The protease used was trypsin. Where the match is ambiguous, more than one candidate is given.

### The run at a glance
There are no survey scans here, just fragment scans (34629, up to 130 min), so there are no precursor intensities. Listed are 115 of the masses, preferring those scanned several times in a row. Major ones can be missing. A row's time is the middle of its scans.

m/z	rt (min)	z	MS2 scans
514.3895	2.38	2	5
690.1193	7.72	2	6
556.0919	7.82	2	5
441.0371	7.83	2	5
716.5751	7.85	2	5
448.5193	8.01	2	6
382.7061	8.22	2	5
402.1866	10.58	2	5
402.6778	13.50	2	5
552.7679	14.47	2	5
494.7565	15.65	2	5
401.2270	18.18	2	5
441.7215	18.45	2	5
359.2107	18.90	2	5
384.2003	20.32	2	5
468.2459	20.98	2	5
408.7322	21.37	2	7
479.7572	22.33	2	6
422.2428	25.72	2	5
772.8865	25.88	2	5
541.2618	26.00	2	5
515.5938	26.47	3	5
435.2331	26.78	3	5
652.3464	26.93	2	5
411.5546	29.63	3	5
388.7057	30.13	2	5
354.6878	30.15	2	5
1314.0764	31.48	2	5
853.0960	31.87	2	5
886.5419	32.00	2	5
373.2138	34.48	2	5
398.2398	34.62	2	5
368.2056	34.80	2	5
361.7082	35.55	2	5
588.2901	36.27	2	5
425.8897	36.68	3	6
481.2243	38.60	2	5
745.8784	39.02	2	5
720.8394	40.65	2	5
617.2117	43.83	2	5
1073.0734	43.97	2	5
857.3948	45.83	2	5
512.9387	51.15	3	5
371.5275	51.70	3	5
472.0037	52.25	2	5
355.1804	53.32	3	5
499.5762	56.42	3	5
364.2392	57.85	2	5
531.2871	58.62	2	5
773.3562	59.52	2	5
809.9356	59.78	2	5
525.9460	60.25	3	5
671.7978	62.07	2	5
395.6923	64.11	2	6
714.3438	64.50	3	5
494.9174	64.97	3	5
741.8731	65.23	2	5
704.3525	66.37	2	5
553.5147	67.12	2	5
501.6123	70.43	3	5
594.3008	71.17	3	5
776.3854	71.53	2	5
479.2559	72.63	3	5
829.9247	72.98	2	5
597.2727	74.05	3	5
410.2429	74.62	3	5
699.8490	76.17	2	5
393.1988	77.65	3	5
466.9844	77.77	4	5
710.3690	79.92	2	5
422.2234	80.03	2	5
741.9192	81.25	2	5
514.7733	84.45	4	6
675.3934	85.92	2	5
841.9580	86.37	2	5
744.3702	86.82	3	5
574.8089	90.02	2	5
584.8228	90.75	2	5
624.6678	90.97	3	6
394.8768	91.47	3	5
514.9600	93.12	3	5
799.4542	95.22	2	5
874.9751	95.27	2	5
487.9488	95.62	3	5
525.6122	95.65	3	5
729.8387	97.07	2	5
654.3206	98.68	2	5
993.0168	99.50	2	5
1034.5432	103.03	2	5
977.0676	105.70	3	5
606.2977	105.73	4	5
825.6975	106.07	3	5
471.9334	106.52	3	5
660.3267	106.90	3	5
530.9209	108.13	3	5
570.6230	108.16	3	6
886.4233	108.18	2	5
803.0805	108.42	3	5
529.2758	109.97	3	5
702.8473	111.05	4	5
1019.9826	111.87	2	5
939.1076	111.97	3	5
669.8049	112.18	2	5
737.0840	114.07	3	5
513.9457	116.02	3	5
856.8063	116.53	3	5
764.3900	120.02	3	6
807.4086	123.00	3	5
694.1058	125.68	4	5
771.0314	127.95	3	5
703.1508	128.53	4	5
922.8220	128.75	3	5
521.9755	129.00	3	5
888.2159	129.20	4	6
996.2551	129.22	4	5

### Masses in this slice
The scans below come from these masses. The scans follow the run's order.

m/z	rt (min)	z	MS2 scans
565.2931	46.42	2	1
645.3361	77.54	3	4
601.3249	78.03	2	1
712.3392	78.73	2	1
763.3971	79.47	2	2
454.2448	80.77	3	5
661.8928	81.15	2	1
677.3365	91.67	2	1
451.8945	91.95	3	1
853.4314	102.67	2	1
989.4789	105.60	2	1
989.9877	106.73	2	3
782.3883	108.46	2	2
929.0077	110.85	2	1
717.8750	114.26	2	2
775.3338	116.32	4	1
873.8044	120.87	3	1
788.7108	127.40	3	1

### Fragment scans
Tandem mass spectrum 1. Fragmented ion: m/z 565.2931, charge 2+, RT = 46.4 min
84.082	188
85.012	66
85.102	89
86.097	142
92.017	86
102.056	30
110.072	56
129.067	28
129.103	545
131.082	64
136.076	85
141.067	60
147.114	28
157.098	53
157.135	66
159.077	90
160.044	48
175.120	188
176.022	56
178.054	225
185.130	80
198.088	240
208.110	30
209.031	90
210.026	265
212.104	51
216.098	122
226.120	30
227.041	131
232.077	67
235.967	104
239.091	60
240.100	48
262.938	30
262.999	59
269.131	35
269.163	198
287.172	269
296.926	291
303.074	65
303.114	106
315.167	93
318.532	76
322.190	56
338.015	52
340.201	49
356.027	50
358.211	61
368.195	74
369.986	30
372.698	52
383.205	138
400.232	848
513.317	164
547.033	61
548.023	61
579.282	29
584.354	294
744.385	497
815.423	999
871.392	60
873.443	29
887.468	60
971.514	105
Peak identities: 86.097 = imm(L/I), 129.103 = int. GV-CO, 131.082 = a2+, 141.067 = b2-H2O+, 157.098 = int. GV, 157.135 = int. AI-CO, 159.077 = b2+, 175.120 = y1+, 185.130 = int. AI, 198.088 = b3-H2O+, 216.098 = b3+, 226.120 = int. PQ, 232.077 = int. AC[Carbamidomethyl], 287.172 = a4+, 303.114 = int. AC[Carbamidomethyl]A, 315.167 = b4+, 368.195 = b5-H2O+, 372.698 = y6++, 383.205 = y3-NH3+, 400.232 = y3+, 513.317 = y4+, 584.354 = y5+, 744.385 = y6+, 815.423 = y7+, 971.514 = y9+
ID: GTGVAC[Carbamidomethyl]AIPQR (secure)

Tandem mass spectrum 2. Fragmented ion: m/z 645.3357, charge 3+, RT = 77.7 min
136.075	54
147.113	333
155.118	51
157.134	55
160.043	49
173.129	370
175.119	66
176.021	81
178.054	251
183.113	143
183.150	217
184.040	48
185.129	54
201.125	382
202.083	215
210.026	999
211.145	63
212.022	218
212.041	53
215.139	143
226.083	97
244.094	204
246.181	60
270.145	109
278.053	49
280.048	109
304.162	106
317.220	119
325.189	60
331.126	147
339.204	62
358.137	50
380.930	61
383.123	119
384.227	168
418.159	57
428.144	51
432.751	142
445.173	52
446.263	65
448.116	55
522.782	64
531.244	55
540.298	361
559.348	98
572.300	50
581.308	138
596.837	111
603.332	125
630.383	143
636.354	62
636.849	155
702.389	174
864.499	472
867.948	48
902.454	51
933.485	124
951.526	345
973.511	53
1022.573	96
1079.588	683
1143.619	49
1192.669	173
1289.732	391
Peak identities: 147.113 = y1+, 157.134 = int. AI-CO, 173.129 = a2+, 183.113 = b2-H2O+, 183.150 = int. PL-CO, 185.129 = int. AI, 201.125 = b2+, 202.083 = int. SN, 211.145 = int. PL, 226.083 = int. NE-H2O, 244.094 = int. NE, 246.181 = y2+, 270.145 = b3-H2O+, 317.220 = y3+, 325.189 = int. NPL, 331.126 = int. SNE, 339.204 = int. PLGA, 358.137 = int. NEN, 384.227 = y7++, 418.159 = int. SSNE, 432.751 = y8++, 446.263 = y4+, 531.244 = b5+, 540.298 = y11++, 559.348 = y5+, 596.837 = y12++, 630.383 = y6+, 636.354 = y13-H2O++, 636.849 = y13-NH3++, 702.389 = y14++, 864.499 = y8+, 902.454 = y18-NH3++, 951.526 = y9+, 1022.573 = y10+, 1079.588 = y11+, 1192.669 = y12+, 1289.732 = y13+
ID: LSSNENPLGASPHAIEAVK (secure)

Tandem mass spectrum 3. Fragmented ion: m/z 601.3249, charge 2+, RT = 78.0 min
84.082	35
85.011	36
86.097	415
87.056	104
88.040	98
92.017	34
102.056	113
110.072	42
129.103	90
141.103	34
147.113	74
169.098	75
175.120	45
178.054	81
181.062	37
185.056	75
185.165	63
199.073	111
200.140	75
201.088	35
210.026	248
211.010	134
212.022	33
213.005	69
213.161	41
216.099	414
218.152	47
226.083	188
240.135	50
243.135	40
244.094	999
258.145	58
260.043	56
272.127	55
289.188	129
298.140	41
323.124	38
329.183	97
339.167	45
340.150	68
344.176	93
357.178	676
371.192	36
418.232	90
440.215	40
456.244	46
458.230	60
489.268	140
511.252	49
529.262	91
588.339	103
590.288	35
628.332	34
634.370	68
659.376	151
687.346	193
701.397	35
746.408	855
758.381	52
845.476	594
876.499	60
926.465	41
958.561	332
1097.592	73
Peak identities: 84.082 = imm(K-NH3), 86.097 = imm(L/I), 87.056 = a1+, 102.056 = imm(E), 129.103 = y1-H2O+, 147.113 = y1+, 185.165 = int. LV-CO, 200.140 = y2-H2O+, 201.088 = int. AE, 213.161 = int. LV, 216.099 = a2+, 218.152 = y2+, 226.083 = b2-H2O+, 240.135 = int. VSA-H2O, 243.135 = int. EL, 244.094 = b2+, 258.145 = int. VSA, 272.127 = int. AEA, 289.188 = y3+, 329.183 = a3+, 339.167 = b3-H2O+, 340.150 = b3-NH3+, 357.178 = b3+, 371.192 = int. AVAE, 418.232 = y4+, 456.244 = b4+, 489.268 = y5+, 588.339 = y6+, 659.376 = y7+, 746.408 = y8+, 845.476 = y9+, 958.561 = y10+
ID: NELVSAVAEAAK (secure)
Probable second peptide in the scan: AGLHALAIEPAAPGEQTR/3 at m/z 601.32, with 175.120 = y1+, 590.288 = y5+, 634.370 = b7+, 687.346 = y6+, 758.381 = y7+, 876.499 = b9+

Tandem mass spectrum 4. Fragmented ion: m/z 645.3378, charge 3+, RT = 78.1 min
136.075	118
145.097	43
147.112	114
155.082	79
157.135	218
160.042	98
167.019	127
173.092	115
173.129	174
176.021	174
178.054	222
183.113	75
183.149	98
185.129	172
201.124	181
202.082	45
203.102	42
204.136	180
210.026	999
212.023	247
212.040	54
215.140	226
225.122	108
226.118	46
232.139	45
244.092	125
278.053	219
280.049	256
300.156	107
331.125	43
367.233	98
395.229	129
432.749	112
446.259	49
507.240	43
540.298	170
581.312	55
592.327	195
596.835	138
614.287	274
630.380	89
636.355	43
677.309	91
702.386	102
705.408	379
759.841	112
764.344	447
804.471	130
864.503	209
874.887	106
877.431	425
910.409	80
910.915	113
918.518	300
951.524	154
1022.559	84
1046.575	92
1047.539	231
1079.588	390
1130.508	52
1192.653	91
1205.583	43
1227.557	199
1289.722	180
Same precursor as scan 2 and at about the same time. The peaks in common include scan 2's y9+, y10+, y11+, y11++, y12+, y12++, y13+ and y14++.
Peak identities: 147.112 = y1+, 173.129 = a2+, 183.113 = b2-H2O+, 201.124 = b2+, 300.156 = int. EAV, 331.125 = int. SNE, 432.749 = y8++, 446.259 = y4+, 540.298 = y11++, 596.835 = y12++, 630.380 = y6+, 636.355 = y13-H2O++, 702.386 = y14++, 864.503 = y8+, 951.524 = y9+, 1022.559 = y10+, 1079.588 = y11+, 1192.653 = y12+, 1289.722 = y13+
ID: LSSNENPLGASPHAIEAVK (secure)

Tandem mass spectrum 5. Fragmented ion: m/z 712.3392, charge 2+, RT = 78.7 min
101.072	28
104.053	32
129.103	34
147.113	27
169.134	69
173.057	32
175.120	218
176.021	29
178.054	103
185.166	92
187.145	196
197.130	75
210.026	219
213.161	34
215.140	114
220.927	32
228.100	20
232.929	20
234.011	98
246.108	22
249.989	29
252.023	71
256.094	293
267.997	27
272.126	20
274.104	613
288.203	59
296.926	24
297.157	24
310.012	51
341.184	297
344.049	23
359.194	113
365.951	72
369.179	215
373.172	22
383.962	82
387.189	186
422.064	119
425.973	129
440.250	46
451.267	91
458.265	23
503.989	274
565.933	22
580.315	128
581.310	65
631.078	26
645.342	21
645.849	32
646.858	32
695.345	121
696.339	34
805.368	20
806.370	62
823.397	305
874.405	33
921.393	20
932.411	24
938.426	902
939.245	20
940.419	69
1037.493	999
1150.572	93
Peak identities: 101.072 = imm(Q), 173.057 = b2+, 175.120 = y1+, 185.166 = int. IV-CO, 187.145 = int. TI-CO, 197.130 = int. TI-H2O, 213.161 = int. IV, 215.140 = int. TI, 246.108 = a3+, 256.094 = b3-H2O+, 274.104 = b3+, 288.203 = y2+, 359.194 = a4+, 369.179 = b4-H2O+, 387.189 = b4+, 451.267 = y3+, 580.315 = y4+, 695.345 = y5+, 806.370 = y6-NH3+, 823.397 = y6+, 921.393 = y7-NH3+, 938.426 = y7+, 1037.493 = y8+, 1150.572 = y9+
ID: GDTIVDQDEYIR (secure)

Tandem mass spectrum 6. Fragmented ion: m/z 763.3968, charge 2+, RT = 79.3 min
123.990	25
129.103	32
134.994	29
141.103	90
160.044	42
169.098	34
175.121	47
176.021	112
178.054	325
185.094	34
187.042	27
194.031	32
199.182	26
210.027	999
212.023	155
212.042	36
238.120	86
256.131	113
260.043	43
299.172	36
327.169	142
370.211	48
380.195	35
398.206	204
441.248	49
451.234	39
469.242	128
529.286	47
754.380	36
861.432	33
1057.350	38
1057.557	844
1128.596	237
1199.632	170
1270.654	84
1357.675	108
Peak identities: 141.103 = a2+, 169.098 = b2+, 175.121 = y1+, 185.094 = int. PS, 238.120 = b3-H2O+, 256.131 = b3+, 299.172 = a4+, 327.169 = b4+, 370.211 = a5+, 380.195 = b5-H2O+, 398.206 = b5+, 441.248 = a6+, 451.234 = b6-H2O+, 469.242 = b6+, 529.286 = y9++, 861.432 = y7+, 1057.557 = y9+, 1128.596 = y10+, 1199.632 = y11+
ID: APSAAAPVVSELEER (secure)

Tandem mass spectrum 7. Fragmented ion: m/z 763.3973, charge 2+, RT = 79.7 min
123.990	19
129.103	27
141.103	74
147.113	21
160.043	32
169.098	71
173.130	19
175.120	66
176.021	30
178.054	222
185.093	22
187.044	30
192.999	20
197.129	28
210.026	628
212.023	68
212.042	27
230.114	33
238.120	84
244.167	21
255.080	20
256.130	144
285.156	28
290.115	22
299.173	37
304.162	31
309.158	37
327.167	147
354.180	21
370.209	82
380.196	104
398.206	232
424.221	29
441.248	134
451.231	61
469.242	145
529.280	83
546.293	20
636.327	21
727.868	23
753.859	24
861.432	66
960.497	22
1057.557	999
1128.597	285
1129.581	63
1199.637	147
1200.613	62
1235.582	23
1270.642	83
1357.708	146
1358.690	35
The same precursor as scan 6 and at about the same time. The peaks in common include scan 6's b5+, b6+, y1+, y7+, y9+, y9++, y10+ and y11+.
Peak identities: 141.103 = a2+, 169.098 = b2+, 175.120 = y1+, 185.093 = int. PS, 197.129 = int. PV, 230.114 = int. SAA, 238.120 = b3-H2O+, 256.130 = b3+, 299.173 = a4+, 304.162 = y2+, 309.158 = b4-H2O+, 327.167 = b4+, 370.209 = a5+, 380.196 = b5-H2O+, 398.206 = b5+, 441.248 = a6+, 451.231 = b6-H2O+, 469.242 = b6+, 529.280 = y9++, 546.293 = y4+, 727.868 = y14++, 861.432 = y7+, 960.497 = y8+, 1057.557 = y9+, 1128.597 = y10+, 1199.637 = y11+, 1270.642 = y12+, 1357.708 = y13+
ID: APSAAAPVVSELEER (secure)

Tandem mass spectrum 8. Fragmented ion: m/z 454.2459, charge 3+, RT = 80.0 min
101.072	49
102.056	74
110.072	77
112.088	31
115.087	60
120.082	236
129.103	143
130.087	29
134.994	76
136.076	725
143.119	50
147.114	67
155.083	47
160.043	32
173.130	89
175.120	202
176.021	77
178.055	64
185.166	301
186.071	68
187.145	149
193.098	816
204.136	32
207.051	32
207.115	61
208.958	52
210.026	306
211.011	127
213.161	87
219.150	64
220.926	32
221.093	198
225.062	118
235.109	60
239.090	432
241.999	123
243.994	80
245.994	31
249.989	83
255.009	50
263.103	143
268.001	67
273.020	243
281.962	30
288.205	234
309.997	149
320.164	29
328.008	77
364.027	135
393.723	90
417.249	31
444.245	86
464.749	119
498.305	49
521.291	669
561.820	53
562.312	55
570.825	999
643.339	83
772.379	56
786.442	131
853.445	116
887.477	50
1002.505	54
Peak identities: 102.056 = imm(E), 112.088 = imm(R-NH3), 136.076 = imm(Y), 175.120 = y1+, 185.166 = int. VL-CO, 193.098 = a2+, 213.161 = int. VL, 221.093 = b2+, 288.205 = y2+, 320.164 = b3+, 417.249 = y3+, 464.749 = y7++, 498.305 = int. VLRE, 521.291 = y8++, 561.820 = y9-H2O++, 562.312 = y9-NH3++, 570.825 = y9++, 643.339 = y5+
ID: GYVLREPEELR (secure)

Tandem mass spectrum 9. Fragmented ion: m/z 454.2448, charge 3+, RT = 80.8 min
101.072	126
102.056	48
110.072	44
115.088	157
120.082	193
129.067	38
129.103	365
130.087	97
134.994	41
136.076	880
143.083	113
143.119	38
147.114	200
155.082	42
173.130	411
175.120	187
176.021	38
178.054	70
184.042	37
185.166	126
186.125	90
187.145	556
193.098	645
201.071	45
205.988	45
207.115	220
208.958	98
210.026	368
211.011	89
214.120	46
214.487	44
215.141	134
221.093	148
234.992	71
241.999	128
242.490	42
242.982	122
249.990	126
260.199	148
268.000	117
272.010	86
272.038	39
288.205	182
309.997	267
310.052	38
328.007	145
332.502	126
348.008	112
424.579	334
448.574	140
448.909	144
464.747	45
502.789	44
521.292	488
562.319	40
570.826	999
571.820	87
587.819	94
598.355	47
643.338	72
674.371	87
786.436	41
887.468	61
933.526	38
The same precursor as scan 8. Recurring here: that scan's b2+, y1+, y2+, y5+, y7++, y8++ and y9++.
Peak identities: 102.056 = imm(E), 136.076 = imm(Y), 175.120 = y1+, 193.098 = a2+, 221.093 = b2+, 288.205 = y2+, 448.574 = p-NH3+++, 448.909 = p-NH3+++ 13C, 464.747 = y7++, 521.292 = y8++, 562.319 = y9-NH3++, 570.826 = y9++, 643.338 = y5+
ID: GYVLREPEELR (secure)

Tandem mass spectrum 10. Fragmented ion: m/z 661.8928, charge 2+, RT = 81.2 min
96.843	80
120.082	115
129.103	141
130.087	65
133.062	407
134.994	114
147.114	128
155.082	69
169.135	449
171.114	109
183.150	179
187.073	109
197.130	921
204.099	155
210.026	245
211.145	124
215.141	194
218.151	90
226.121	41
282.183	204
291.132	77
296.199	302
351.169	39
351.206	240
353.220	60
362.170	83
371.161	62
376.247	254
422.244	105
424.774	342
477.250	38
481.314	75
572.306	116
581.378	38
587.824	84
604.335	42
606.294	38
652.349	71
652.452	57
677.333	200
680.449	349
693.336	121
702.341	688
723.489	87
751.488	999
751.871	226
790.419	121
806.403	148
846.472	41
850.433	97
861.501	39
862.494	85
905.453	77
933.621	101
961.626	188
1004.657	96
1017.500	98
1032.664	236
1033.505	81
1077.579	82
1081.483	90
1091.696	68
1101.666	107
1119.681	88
Peak identities: 133.062 = y1+, 187.073 = y2-NH3+, 204.099 = y2+, 282.183 = int. API, 291.132 = y3+, 353.220 = int. APIA, 362.170 = y4+, 376.247 = b7++, 424.774 = b8++, 481.314 = b9++, 572.306 = y6+, 581.378 = b5+, 652.452 = a6+, 680.449 = b6+, 723.489 = a7+, 751.488 = b7+, 961.626 = b9+, 1032.664 = b10+
ID: RITPLVAPIASAN (secure)
Probable second peptide in the scan: EIGSM[Oxidation]IAEAMQK/2 at m/z 662.32, with 147.114 = y1+, 477.250 = y4+, 606.294 = y5+, 677.333 = y6+, 790.419 = y7+

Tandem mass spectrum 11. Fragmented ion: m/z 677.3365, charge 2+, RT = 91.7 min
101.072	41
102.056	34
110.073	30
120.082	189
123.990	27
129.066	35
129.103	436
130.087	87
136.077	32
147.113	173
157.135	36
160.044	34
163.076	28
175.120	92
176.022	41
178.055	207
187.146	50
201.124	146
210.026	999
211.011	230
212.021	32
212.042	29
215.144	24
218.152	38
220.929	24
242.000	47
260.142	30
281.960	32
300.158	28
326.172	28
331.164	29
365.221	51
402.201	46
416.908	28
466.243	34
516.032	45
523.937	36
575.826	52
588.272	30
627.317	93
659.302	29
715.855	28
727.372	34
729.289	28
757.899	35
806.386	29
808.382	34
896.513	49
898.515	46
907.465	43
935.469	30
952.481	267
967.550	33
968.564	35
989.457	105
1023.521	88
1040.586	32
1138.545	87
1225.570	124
Peak identities: 120.082 = imm(F), 129.103 = y1-H2O+, 130.087 = y1-NH3+, 147.113 = y1+, 201.124 = y2-NH3+, 218.152 = y2+, 326.172 = int. PLD, 331.164 = b3+, 365.221 = y3+, 402.201 = b4+, 588.272 = int. PLDFD, 627.317 = y5+, 727.372 = b7+, 935.469 = y8-NH3+, 952.481 = y8+, 989.457 = b9+, 1023.521 = y9+, 1138.545 = y10+, 1225.570 = y11+
ID: KSDAPLDFDFAK (secure)

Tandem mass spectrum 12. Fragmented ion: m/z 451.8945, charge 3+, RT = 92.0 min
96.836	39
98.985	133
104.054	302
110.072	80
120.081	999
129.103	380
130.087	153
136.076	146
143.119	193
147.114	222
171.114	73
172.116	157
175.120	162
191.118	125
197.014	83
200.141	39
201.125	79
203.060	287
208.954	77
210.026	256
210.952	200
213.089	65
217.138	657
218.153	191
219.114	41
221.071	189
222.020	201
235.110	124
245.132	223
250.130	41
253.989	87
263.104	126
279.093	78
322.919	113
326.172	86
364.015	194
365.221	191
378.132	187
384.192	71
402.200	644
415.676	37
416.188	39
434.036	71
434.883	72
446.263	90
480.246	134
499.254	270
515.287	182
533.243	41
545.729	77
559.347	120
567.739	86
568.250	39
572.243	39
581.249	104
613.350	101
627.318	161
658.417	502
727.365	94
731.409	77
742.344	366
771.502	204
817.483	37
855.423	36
The same neutral mass as scan 11, in a different charge state and at about the same time. Recurring here: scan 11's b4+, b7+, y1+, y2+, y3+ and y5+.
Peak identities: 120.081 = imm(F), 129.103 = y1-H2O+, 130.087 = y1-NH3+, 147.114 = y1+, 200.141 = y2-H2O+, 201.125 = y2-NH3+, 218.153 = y2+, 250.130 = b5++, 326.172 = int. PLD, 365.221 = y3+, 378.132 = int. DFD, 384.192 = b4-H2O+, 402.200 = b4+, 480.246 = y4+, 499.254 = b5+, 627.318 = y5+, 727.365 = b7+, 742.344 = y6+, 855.423 = y7+
ID: KSDAPLDFDFAK (secure)

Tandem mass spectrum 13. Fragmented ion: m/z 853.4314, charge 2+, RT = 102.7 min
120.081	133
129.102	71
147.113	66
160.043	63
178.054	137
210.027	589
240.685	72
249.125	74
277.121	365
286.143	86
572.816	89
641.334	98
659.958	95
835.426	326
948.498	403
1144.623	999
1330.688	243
Peak identities: 120.081 = imm(F), 249.125 = a2+, 277.121 = b2+, 286.143 = int. EVG, 572.816 = y10++, 948.498 = y8+, 1144.623 = y10+, 1330.688 = y12+
ID: FEVGEPVISMNNTLR (probable)

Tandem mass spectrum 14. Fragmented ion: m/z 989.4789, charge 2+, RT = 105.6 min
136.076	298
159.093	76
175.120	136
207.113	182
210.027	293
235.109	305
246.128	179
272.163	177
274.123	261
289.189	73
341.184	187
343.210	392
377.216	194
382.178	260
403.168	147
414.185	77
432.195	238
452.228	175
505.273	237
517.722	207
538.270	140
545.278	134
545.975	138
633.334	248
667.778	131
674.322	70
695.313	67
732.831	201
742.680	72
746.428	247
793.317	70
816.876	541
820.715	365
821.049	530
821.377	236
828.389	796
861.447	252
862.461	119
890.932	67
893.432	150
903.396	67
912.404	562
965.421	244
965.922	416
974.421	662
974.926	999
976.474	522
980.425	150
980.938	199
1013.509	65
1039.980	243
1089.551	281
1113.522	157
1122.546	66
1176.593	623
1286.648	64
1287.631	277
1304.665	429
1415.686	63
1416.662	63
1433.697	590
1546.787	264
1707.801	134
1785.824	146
Peak identities: 175.120 = y1+, 272.163 = b3+, 377.216 = y3+, 403.168 = int. C[Carbamidomethyl]LE, 414.185 = b4-H2O+, 432.195 = b4+, 505.273 = y4+, 545.278 = b5+, 633.334 = y5+, 674.322 = b6+, 746.428 = y6+, 861.447 = y7+, 976.474 = y8+, 1089.551 = y9+, 1176.593 = y10+, 1286.648 = y11-H2O+, 1287.631 = y11-NH3+, 1304.665 = y11+, 1415.686 = y12-H2O+, 1416.662 = y12-NH3+, 1433.697 = y12+, 1546.787 = y13+, 1785.824 = b16-H2O+
ID: SAIC[Carbamidomethyl]LEQSLDDLQQTTR (secure)

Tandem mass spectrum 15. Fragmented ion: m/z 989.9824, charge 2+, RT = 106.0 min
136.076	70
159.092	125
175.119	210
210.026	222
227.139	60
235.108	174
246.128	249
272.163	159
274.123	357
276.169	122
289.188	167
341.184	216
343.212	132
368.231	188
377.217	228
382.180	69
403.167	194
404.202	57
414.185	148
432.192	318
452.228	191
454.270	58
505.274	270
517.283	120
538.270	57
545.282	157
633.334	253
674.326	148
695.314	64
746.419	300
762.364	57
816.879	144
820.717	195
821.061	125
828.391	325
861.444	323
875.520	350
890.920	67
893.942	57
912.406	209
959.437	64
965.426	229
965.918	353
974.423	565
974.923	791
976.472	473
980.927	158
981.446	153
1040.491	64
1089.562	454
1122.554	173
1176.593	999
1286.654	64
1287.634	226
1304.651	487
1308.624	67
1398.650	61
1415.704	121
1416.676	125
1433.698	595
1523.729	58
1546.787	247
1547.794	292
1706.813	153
Peak identities: 175.119 = y1+, 246.128 = int. IC[Carbamidomethyl]-CO, 272.163 = b3+, 274.123 = int. IC[Carbamidomethyl], 276.169 = y2+, 377.217 = y3+, 403.167 = int. C[Carbamidomethyl]LE, 404.202 = a4+, 414.185 = b4-H2O+, 432.192 = b4+, 505.274 = y4+, 517.283 = a5+, 545.282 = b5+, 633.334 = y5+, 674.326 = b6+, 746.419 = y6+, 861.444 = y7+, 959.437 = y8-NH3+, 976.472 = y8+, 1089.562 = y9+, 1176.593 = y10+, 1286.654 = y11-H2O+, 1287.634 = y11-NH3+, 1304.651 = y11+, 1416.676 = y12-NH3+, 1433.698 = y12+, 1546.787 = y13+, 1547.794 = y13+ 13C, 1706.813 = y14+
ID: SAIC[Carbamidomethyl]LEQSLDDLQQTTR isolated at M+1 (secure)

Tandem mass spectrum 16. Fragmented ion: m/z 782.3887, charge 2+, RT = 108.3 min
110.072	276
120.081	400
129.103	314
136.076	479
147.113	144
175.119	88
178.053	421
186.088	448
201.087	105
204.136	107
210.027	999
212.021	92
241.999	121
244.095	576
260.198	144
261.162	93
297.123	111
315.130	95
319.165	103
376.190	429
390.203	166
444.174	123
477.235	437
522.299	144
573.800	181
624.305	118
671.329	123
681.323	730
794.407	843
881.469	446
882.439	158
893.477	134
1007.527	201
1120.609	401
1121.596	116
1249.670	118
Peak identities: 120.081 = imm(F), 129.103 = y1-H2O+, 147.113 = y1+, 201.087 = int. AE, 204.136 = y2+, 244.095 = b3+, 297.123 = b4-H2O+, 315.130 = b4+, 319.165 = y3+, 390.203 = y4+, 444.174 = b5+, 477.235 = y5+, 624.305 = y6+, 681.323 = y7+, 794.407 = y8+, 893.477 = y9+, 1007.527 = y10+, 1120.609 = y11+, 1249.670 = y12+
ID: GDAAELNVLGFSADGK (secure)

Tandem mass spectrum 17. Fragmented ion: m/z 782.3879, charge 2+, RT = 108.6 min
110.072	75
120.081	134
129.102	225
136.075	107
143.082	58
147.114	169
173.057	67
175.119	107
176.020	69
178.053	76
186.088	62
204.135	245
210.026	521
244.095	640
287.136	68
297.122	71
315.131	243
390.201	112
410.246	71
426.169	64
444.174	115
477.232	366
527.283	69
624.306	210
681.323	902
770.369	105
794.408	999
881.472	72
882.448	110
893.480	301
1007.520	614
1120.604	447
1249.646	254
The same precursor as scan 16 and at about the same time. Shared peaks include that scan's y5+, y6+, y7+, y8+, y9+, y10+, y11+ and y12+.
Peak identities: 120.081 = imm(F), 129.102 = y1-H2O+, 143.082 = int. AA, 147.114 = y1+, 173.057 = b2+, 204.135 = y2+, 244.095 = b3+, 287.136 = a4+, 297.122 = b4-H2O+, 315.131 = b4+, 390.201 = y4+, 426.169 = b5-H2O+, 444.174 = b5+, 477.232 = y5+, 624.306 = y6+, 681.323 = y7+, 770.369 = b8+, 794.408 = y8+, 893.480 = y9+, 1007.520 = y10+, 1120.604 = y11+, 1249.646 = y12+
ID: GDAAELNVLGFSADGK (secure)

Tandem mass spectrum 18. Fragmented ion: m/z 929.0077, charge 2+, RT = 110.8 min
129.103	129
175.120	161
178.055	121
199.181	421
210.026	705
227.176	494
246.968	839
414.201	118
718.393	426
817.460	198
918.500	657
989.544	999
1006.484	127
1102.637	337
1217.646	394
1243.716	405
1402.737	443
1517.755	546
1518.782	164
Peak identities: 175.120 = y1+, 199.181 = a2+, 227.176 = b2+, 414.201 = int. IDGQ, 718.393 = y6+, 817.460 = y7+, 918.500 = y8+, 989.544 = y9+, 1102.637 = y10+, 1217.646 = y11+, 1402.737 = y13+, 1517.755 = y14+
ID: ILIDGQDIATVTQNSLR (secure)

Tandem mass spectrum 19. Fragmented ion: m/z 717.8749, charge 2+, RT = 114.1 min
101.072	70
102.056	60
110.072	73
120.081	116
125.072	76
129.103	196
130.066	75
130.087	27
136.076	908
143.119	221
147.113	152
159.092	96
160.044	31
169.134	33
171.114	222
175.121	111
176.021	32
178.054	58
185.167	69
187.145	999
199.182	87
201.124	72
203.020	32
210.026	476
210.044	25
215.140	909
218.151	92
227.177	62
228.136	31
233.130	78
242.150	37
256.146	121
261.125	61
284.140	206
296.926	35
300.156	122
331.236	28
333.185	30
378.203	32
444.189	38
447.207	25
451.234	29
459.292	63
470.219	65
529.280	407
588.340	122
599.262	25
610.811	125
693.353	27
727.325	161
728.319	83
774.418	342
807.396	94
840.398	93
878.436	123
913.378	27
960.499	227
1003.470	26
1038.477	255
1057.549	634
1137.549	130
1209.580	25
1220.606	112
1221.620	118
Peak identities: 101.072 = imm(Q), 102.056 = imm(E), 129.103 = y1-H2O+, 130.087 = y1-NH3+, 136.076 = imm(Y), 147.113 = y1+, 159.092 = imm(W), 187.145 = a2+, 201.124 = y2-NH3+, 215.140 = b2+, 218.151 = y2+, 233.130 = int. YP-CO, 242.150 = int. QI, 256.146 = int. PW-CO, 261.125 = int. YP, 284.140 = int. PW, 331.236 = y3+, 378.203 = b3+, 444.189 = int. WEQ, 447.207 = int. YPW, 459.292 = y4+, 470.219 = int. PWW, 529.280 = y8++, 588.340 = y5+, 599.262 = int. PWWE, 610.811 = y9++, 727.325 = int. PWWEQ, 774.418 = y6+, 960.499 = y7+, 1057.549 = y8+, 1220.606 = y9+, 1221.620 = y9+ 13C
ID: TLYPWWEQIAK (secure)
Probable second peptide in the scan: GLEVC[Carbamidomethyl]ANEIFER/2 at m/z 718.85, with 171.114 = b2+, 175.121 = y1+, 300.156 = b3+, 451.234 = y3+, 878.436 = y7+, 1038.477 = y8+

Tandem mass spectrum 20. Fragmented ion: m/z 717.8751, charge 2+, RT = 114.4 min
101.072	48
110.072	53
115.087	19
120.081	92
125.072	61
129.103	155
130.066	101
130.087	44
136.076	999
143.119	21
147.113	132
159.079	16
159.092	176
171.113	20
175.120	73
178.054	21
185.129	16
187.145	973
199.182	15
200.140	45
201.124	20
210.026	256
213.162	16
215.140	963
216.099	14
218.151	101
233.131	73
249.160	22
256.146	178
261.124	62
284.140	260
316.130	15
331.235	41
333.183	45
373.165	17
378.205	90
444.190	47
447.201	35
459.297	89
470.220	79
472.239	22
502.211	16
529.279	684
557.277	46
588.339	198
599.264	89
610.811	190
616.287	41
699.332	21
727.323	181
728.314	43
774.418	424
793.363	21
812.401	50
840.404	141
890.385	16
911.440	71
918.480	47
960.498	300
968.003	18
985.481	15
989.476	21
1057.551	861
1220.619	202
Same precursor as scan 19 and at about the same time. Recurring here: scan 19's y4+, y5+, y6+, y7+, y8+, y8++, y9+ and y9++.
Peak identities: 101.072 = imm(Q), 129.103 = y1-H2O+, 130.087 = y1-NH3+, 136.076 = imm(Y), 147.113 = y1+, 159.092 = imm(W), 185.129 = int. IA, 187.145 = a2+, 200.140 = y2-H2O+, 201.124 = y2-NH3+, 215.140 = b2+, 218.151 = y2+, 233.131 = int. YP-CO, 256.146 = int. PW-CO, 261.124 = int. YP, 284.140 = int. PW, 316.130 = int. WE, 331.235 = y3+, 373.165 = int. WW, 378.205 = b3+, 444.190 = int. WEQ, 459.297 = y4+, 470.220 = int. PWW, 472.239 = y7-NH3++, 502.211 = int. WWE, 529.279 = y8++, 557.277 = int. WEQI, 588.339 = y5+, 599.264 = int. PWWE, 610.811 = y9++, 727.323 = int. PWWEQ, 774.418 = y6+, 840.404 = int. PWWEQI, 960.498 = y7+, 1057.551 = y8+, 1220.619 = y9+
ID: TLYPWWEQIAK (secure)

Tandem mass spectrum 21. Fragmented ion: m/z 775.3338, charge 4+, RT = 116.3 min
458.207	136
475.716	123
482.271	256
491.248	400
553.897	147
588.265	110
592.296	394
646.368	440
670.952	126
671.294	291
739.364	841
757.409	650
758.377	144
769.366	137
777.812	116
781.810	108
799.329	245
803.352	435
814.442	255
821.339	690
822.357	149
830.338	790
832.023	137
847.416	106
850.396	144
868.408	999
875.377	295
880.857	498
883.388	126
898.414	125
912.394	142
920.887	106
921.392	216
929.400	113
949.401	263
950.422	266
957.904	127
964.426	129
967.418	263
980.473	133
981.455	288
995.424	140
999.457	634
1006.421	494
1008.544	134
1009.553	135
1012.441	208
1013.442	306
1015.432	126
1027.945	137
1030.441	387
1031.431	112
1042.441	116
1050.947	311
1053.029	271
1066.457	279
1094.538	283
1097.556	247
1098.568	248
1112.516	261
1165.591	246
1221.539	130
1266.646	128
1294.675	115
Peak identities: no assignments
ID: none found

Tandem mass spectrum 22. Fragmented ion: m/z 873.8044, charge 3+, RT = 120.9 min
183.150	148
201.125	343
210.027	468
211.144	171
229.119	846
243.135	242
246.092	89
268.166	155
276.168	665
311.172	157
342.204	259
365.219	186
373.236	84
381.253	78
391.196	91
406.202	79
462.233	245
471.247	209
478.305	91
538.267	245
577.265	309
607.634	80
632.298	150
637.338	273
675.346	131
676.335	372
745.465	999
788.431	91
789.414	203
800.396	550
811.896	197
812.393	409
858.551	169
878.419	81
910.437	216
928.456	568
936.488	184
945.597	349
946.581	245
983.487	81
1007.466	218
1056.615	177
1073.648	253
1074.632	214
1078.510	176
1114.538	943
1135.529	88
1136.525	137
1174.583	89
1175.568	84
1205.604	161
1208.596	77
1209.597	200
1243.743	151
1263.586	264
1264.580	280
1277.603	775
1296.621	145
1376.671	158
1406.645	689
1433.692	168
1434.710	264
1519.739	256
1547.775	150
Peak identities: 246.092 = b2+, 268.166 = int. PAV, 365.219 = y3+, 373.236 = y7++, 381.253 = int. IPAV, 478.305 = y4+, 632.298 = b12++, 745.465 = y7+, 858.551 = y8+, 1007.466 = b9+, 1056.615 = y10-NH3+, 1073.648 = y10+, 1078.510 = b10+, 1135.529 = b11+, 1243.743 = y12+, 1263.586 = b12+, 1264.580 = b12+ 13C, 1376.671 = b13+, 1433.692 = b14+
ID: MNIDDHPAIAGQLGIQSIPAVIAFK (secure)

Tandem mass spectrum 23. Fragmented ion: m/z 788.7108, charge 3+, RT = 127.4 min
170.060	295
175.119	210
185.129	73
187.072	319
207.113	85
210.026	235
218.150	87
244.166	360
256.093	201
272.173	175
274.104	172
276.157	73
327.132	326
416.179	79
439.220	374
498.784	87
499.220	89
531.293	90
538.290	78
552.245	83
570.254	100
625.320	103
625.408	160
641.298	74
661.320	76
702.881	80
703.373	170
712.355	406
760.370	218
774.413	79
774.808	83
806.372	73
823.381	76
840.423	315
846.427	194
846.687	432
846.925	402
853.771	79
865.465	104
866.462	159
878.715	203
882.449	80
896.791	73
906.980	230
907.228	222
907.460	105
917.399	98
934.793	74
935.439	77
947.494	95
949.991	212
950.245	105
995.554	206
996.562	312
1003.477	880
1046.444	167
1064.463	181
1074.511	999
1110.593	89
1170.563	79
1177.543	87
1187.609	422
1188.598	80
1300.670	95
Peak identities: 185.129 = int. IA, 187.072 = b2+, 256.093 = b3-H2O+, 274.104 = b3+, 276.157 = y2+, 327.132 = b4-H2O+, 416.179 = b5+, 439.220 = y3+, 499.220 = b6-H2O+, 538.290 = y4+, 570.254 = b7-H2O+, 625.320 = y5+, 641.298 = b8-H2O+, 712.355 = y6+, 806.372 = b9+, 823.381 = y7-NH3+, 840.423 = y7+, 917.399 = b10-H2O+, 1003.477 = y8+, 1046.444 = b11-H2O+, 1064.463 = b11+, 1074.511 = y9+, 1170.563 = y10-NH3+, 1177.543 = b12+, 1187.609 = y10+, 1300.670 = y11+
ID: DASAATAAFEELIAYQSSVYEK (secure)

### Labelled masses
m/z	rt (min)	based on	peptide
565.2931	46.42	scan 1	GTGVAC[Carbamidomethyl]AIPQR
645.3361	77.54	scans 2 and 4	LSSNENPLGASPHAIEAVK
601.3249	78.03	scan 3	NELVSAVAEAAK
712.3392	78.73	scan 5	GDTIVDQDEYIR
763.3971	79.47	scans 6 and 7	APSAAAPVVSELEER
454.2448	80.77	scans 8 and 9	GYVLREPEELR
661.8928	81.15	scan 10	RITPLVAPIASAN
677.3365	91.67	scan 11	KSDAPLDFDFAK
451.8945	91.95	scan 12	KSDAPLDFDFAK
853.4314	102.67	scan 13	FEVGEPVISMNNTLR
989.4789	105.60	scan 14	SAIC[Carbamidomethyl]LEQSLDDLQQTTR
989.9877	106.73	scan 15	SAIC[Carbamidomethyl]LEQSLDDLQQTTR isolated at M+1
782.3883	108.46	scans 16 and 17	GDAAELNVLGFSADGK
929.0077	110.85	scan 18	ILIDGQDIATVTQNSLR
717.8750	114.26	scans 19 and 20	TLYPWWEQIAK
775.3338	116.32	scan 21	unlabelled
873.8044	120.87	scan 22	MNIDDHPAIAGQLGIQSIPAVIAFK
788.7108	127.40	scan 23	DASAATAAFEELIAYQSSVYEK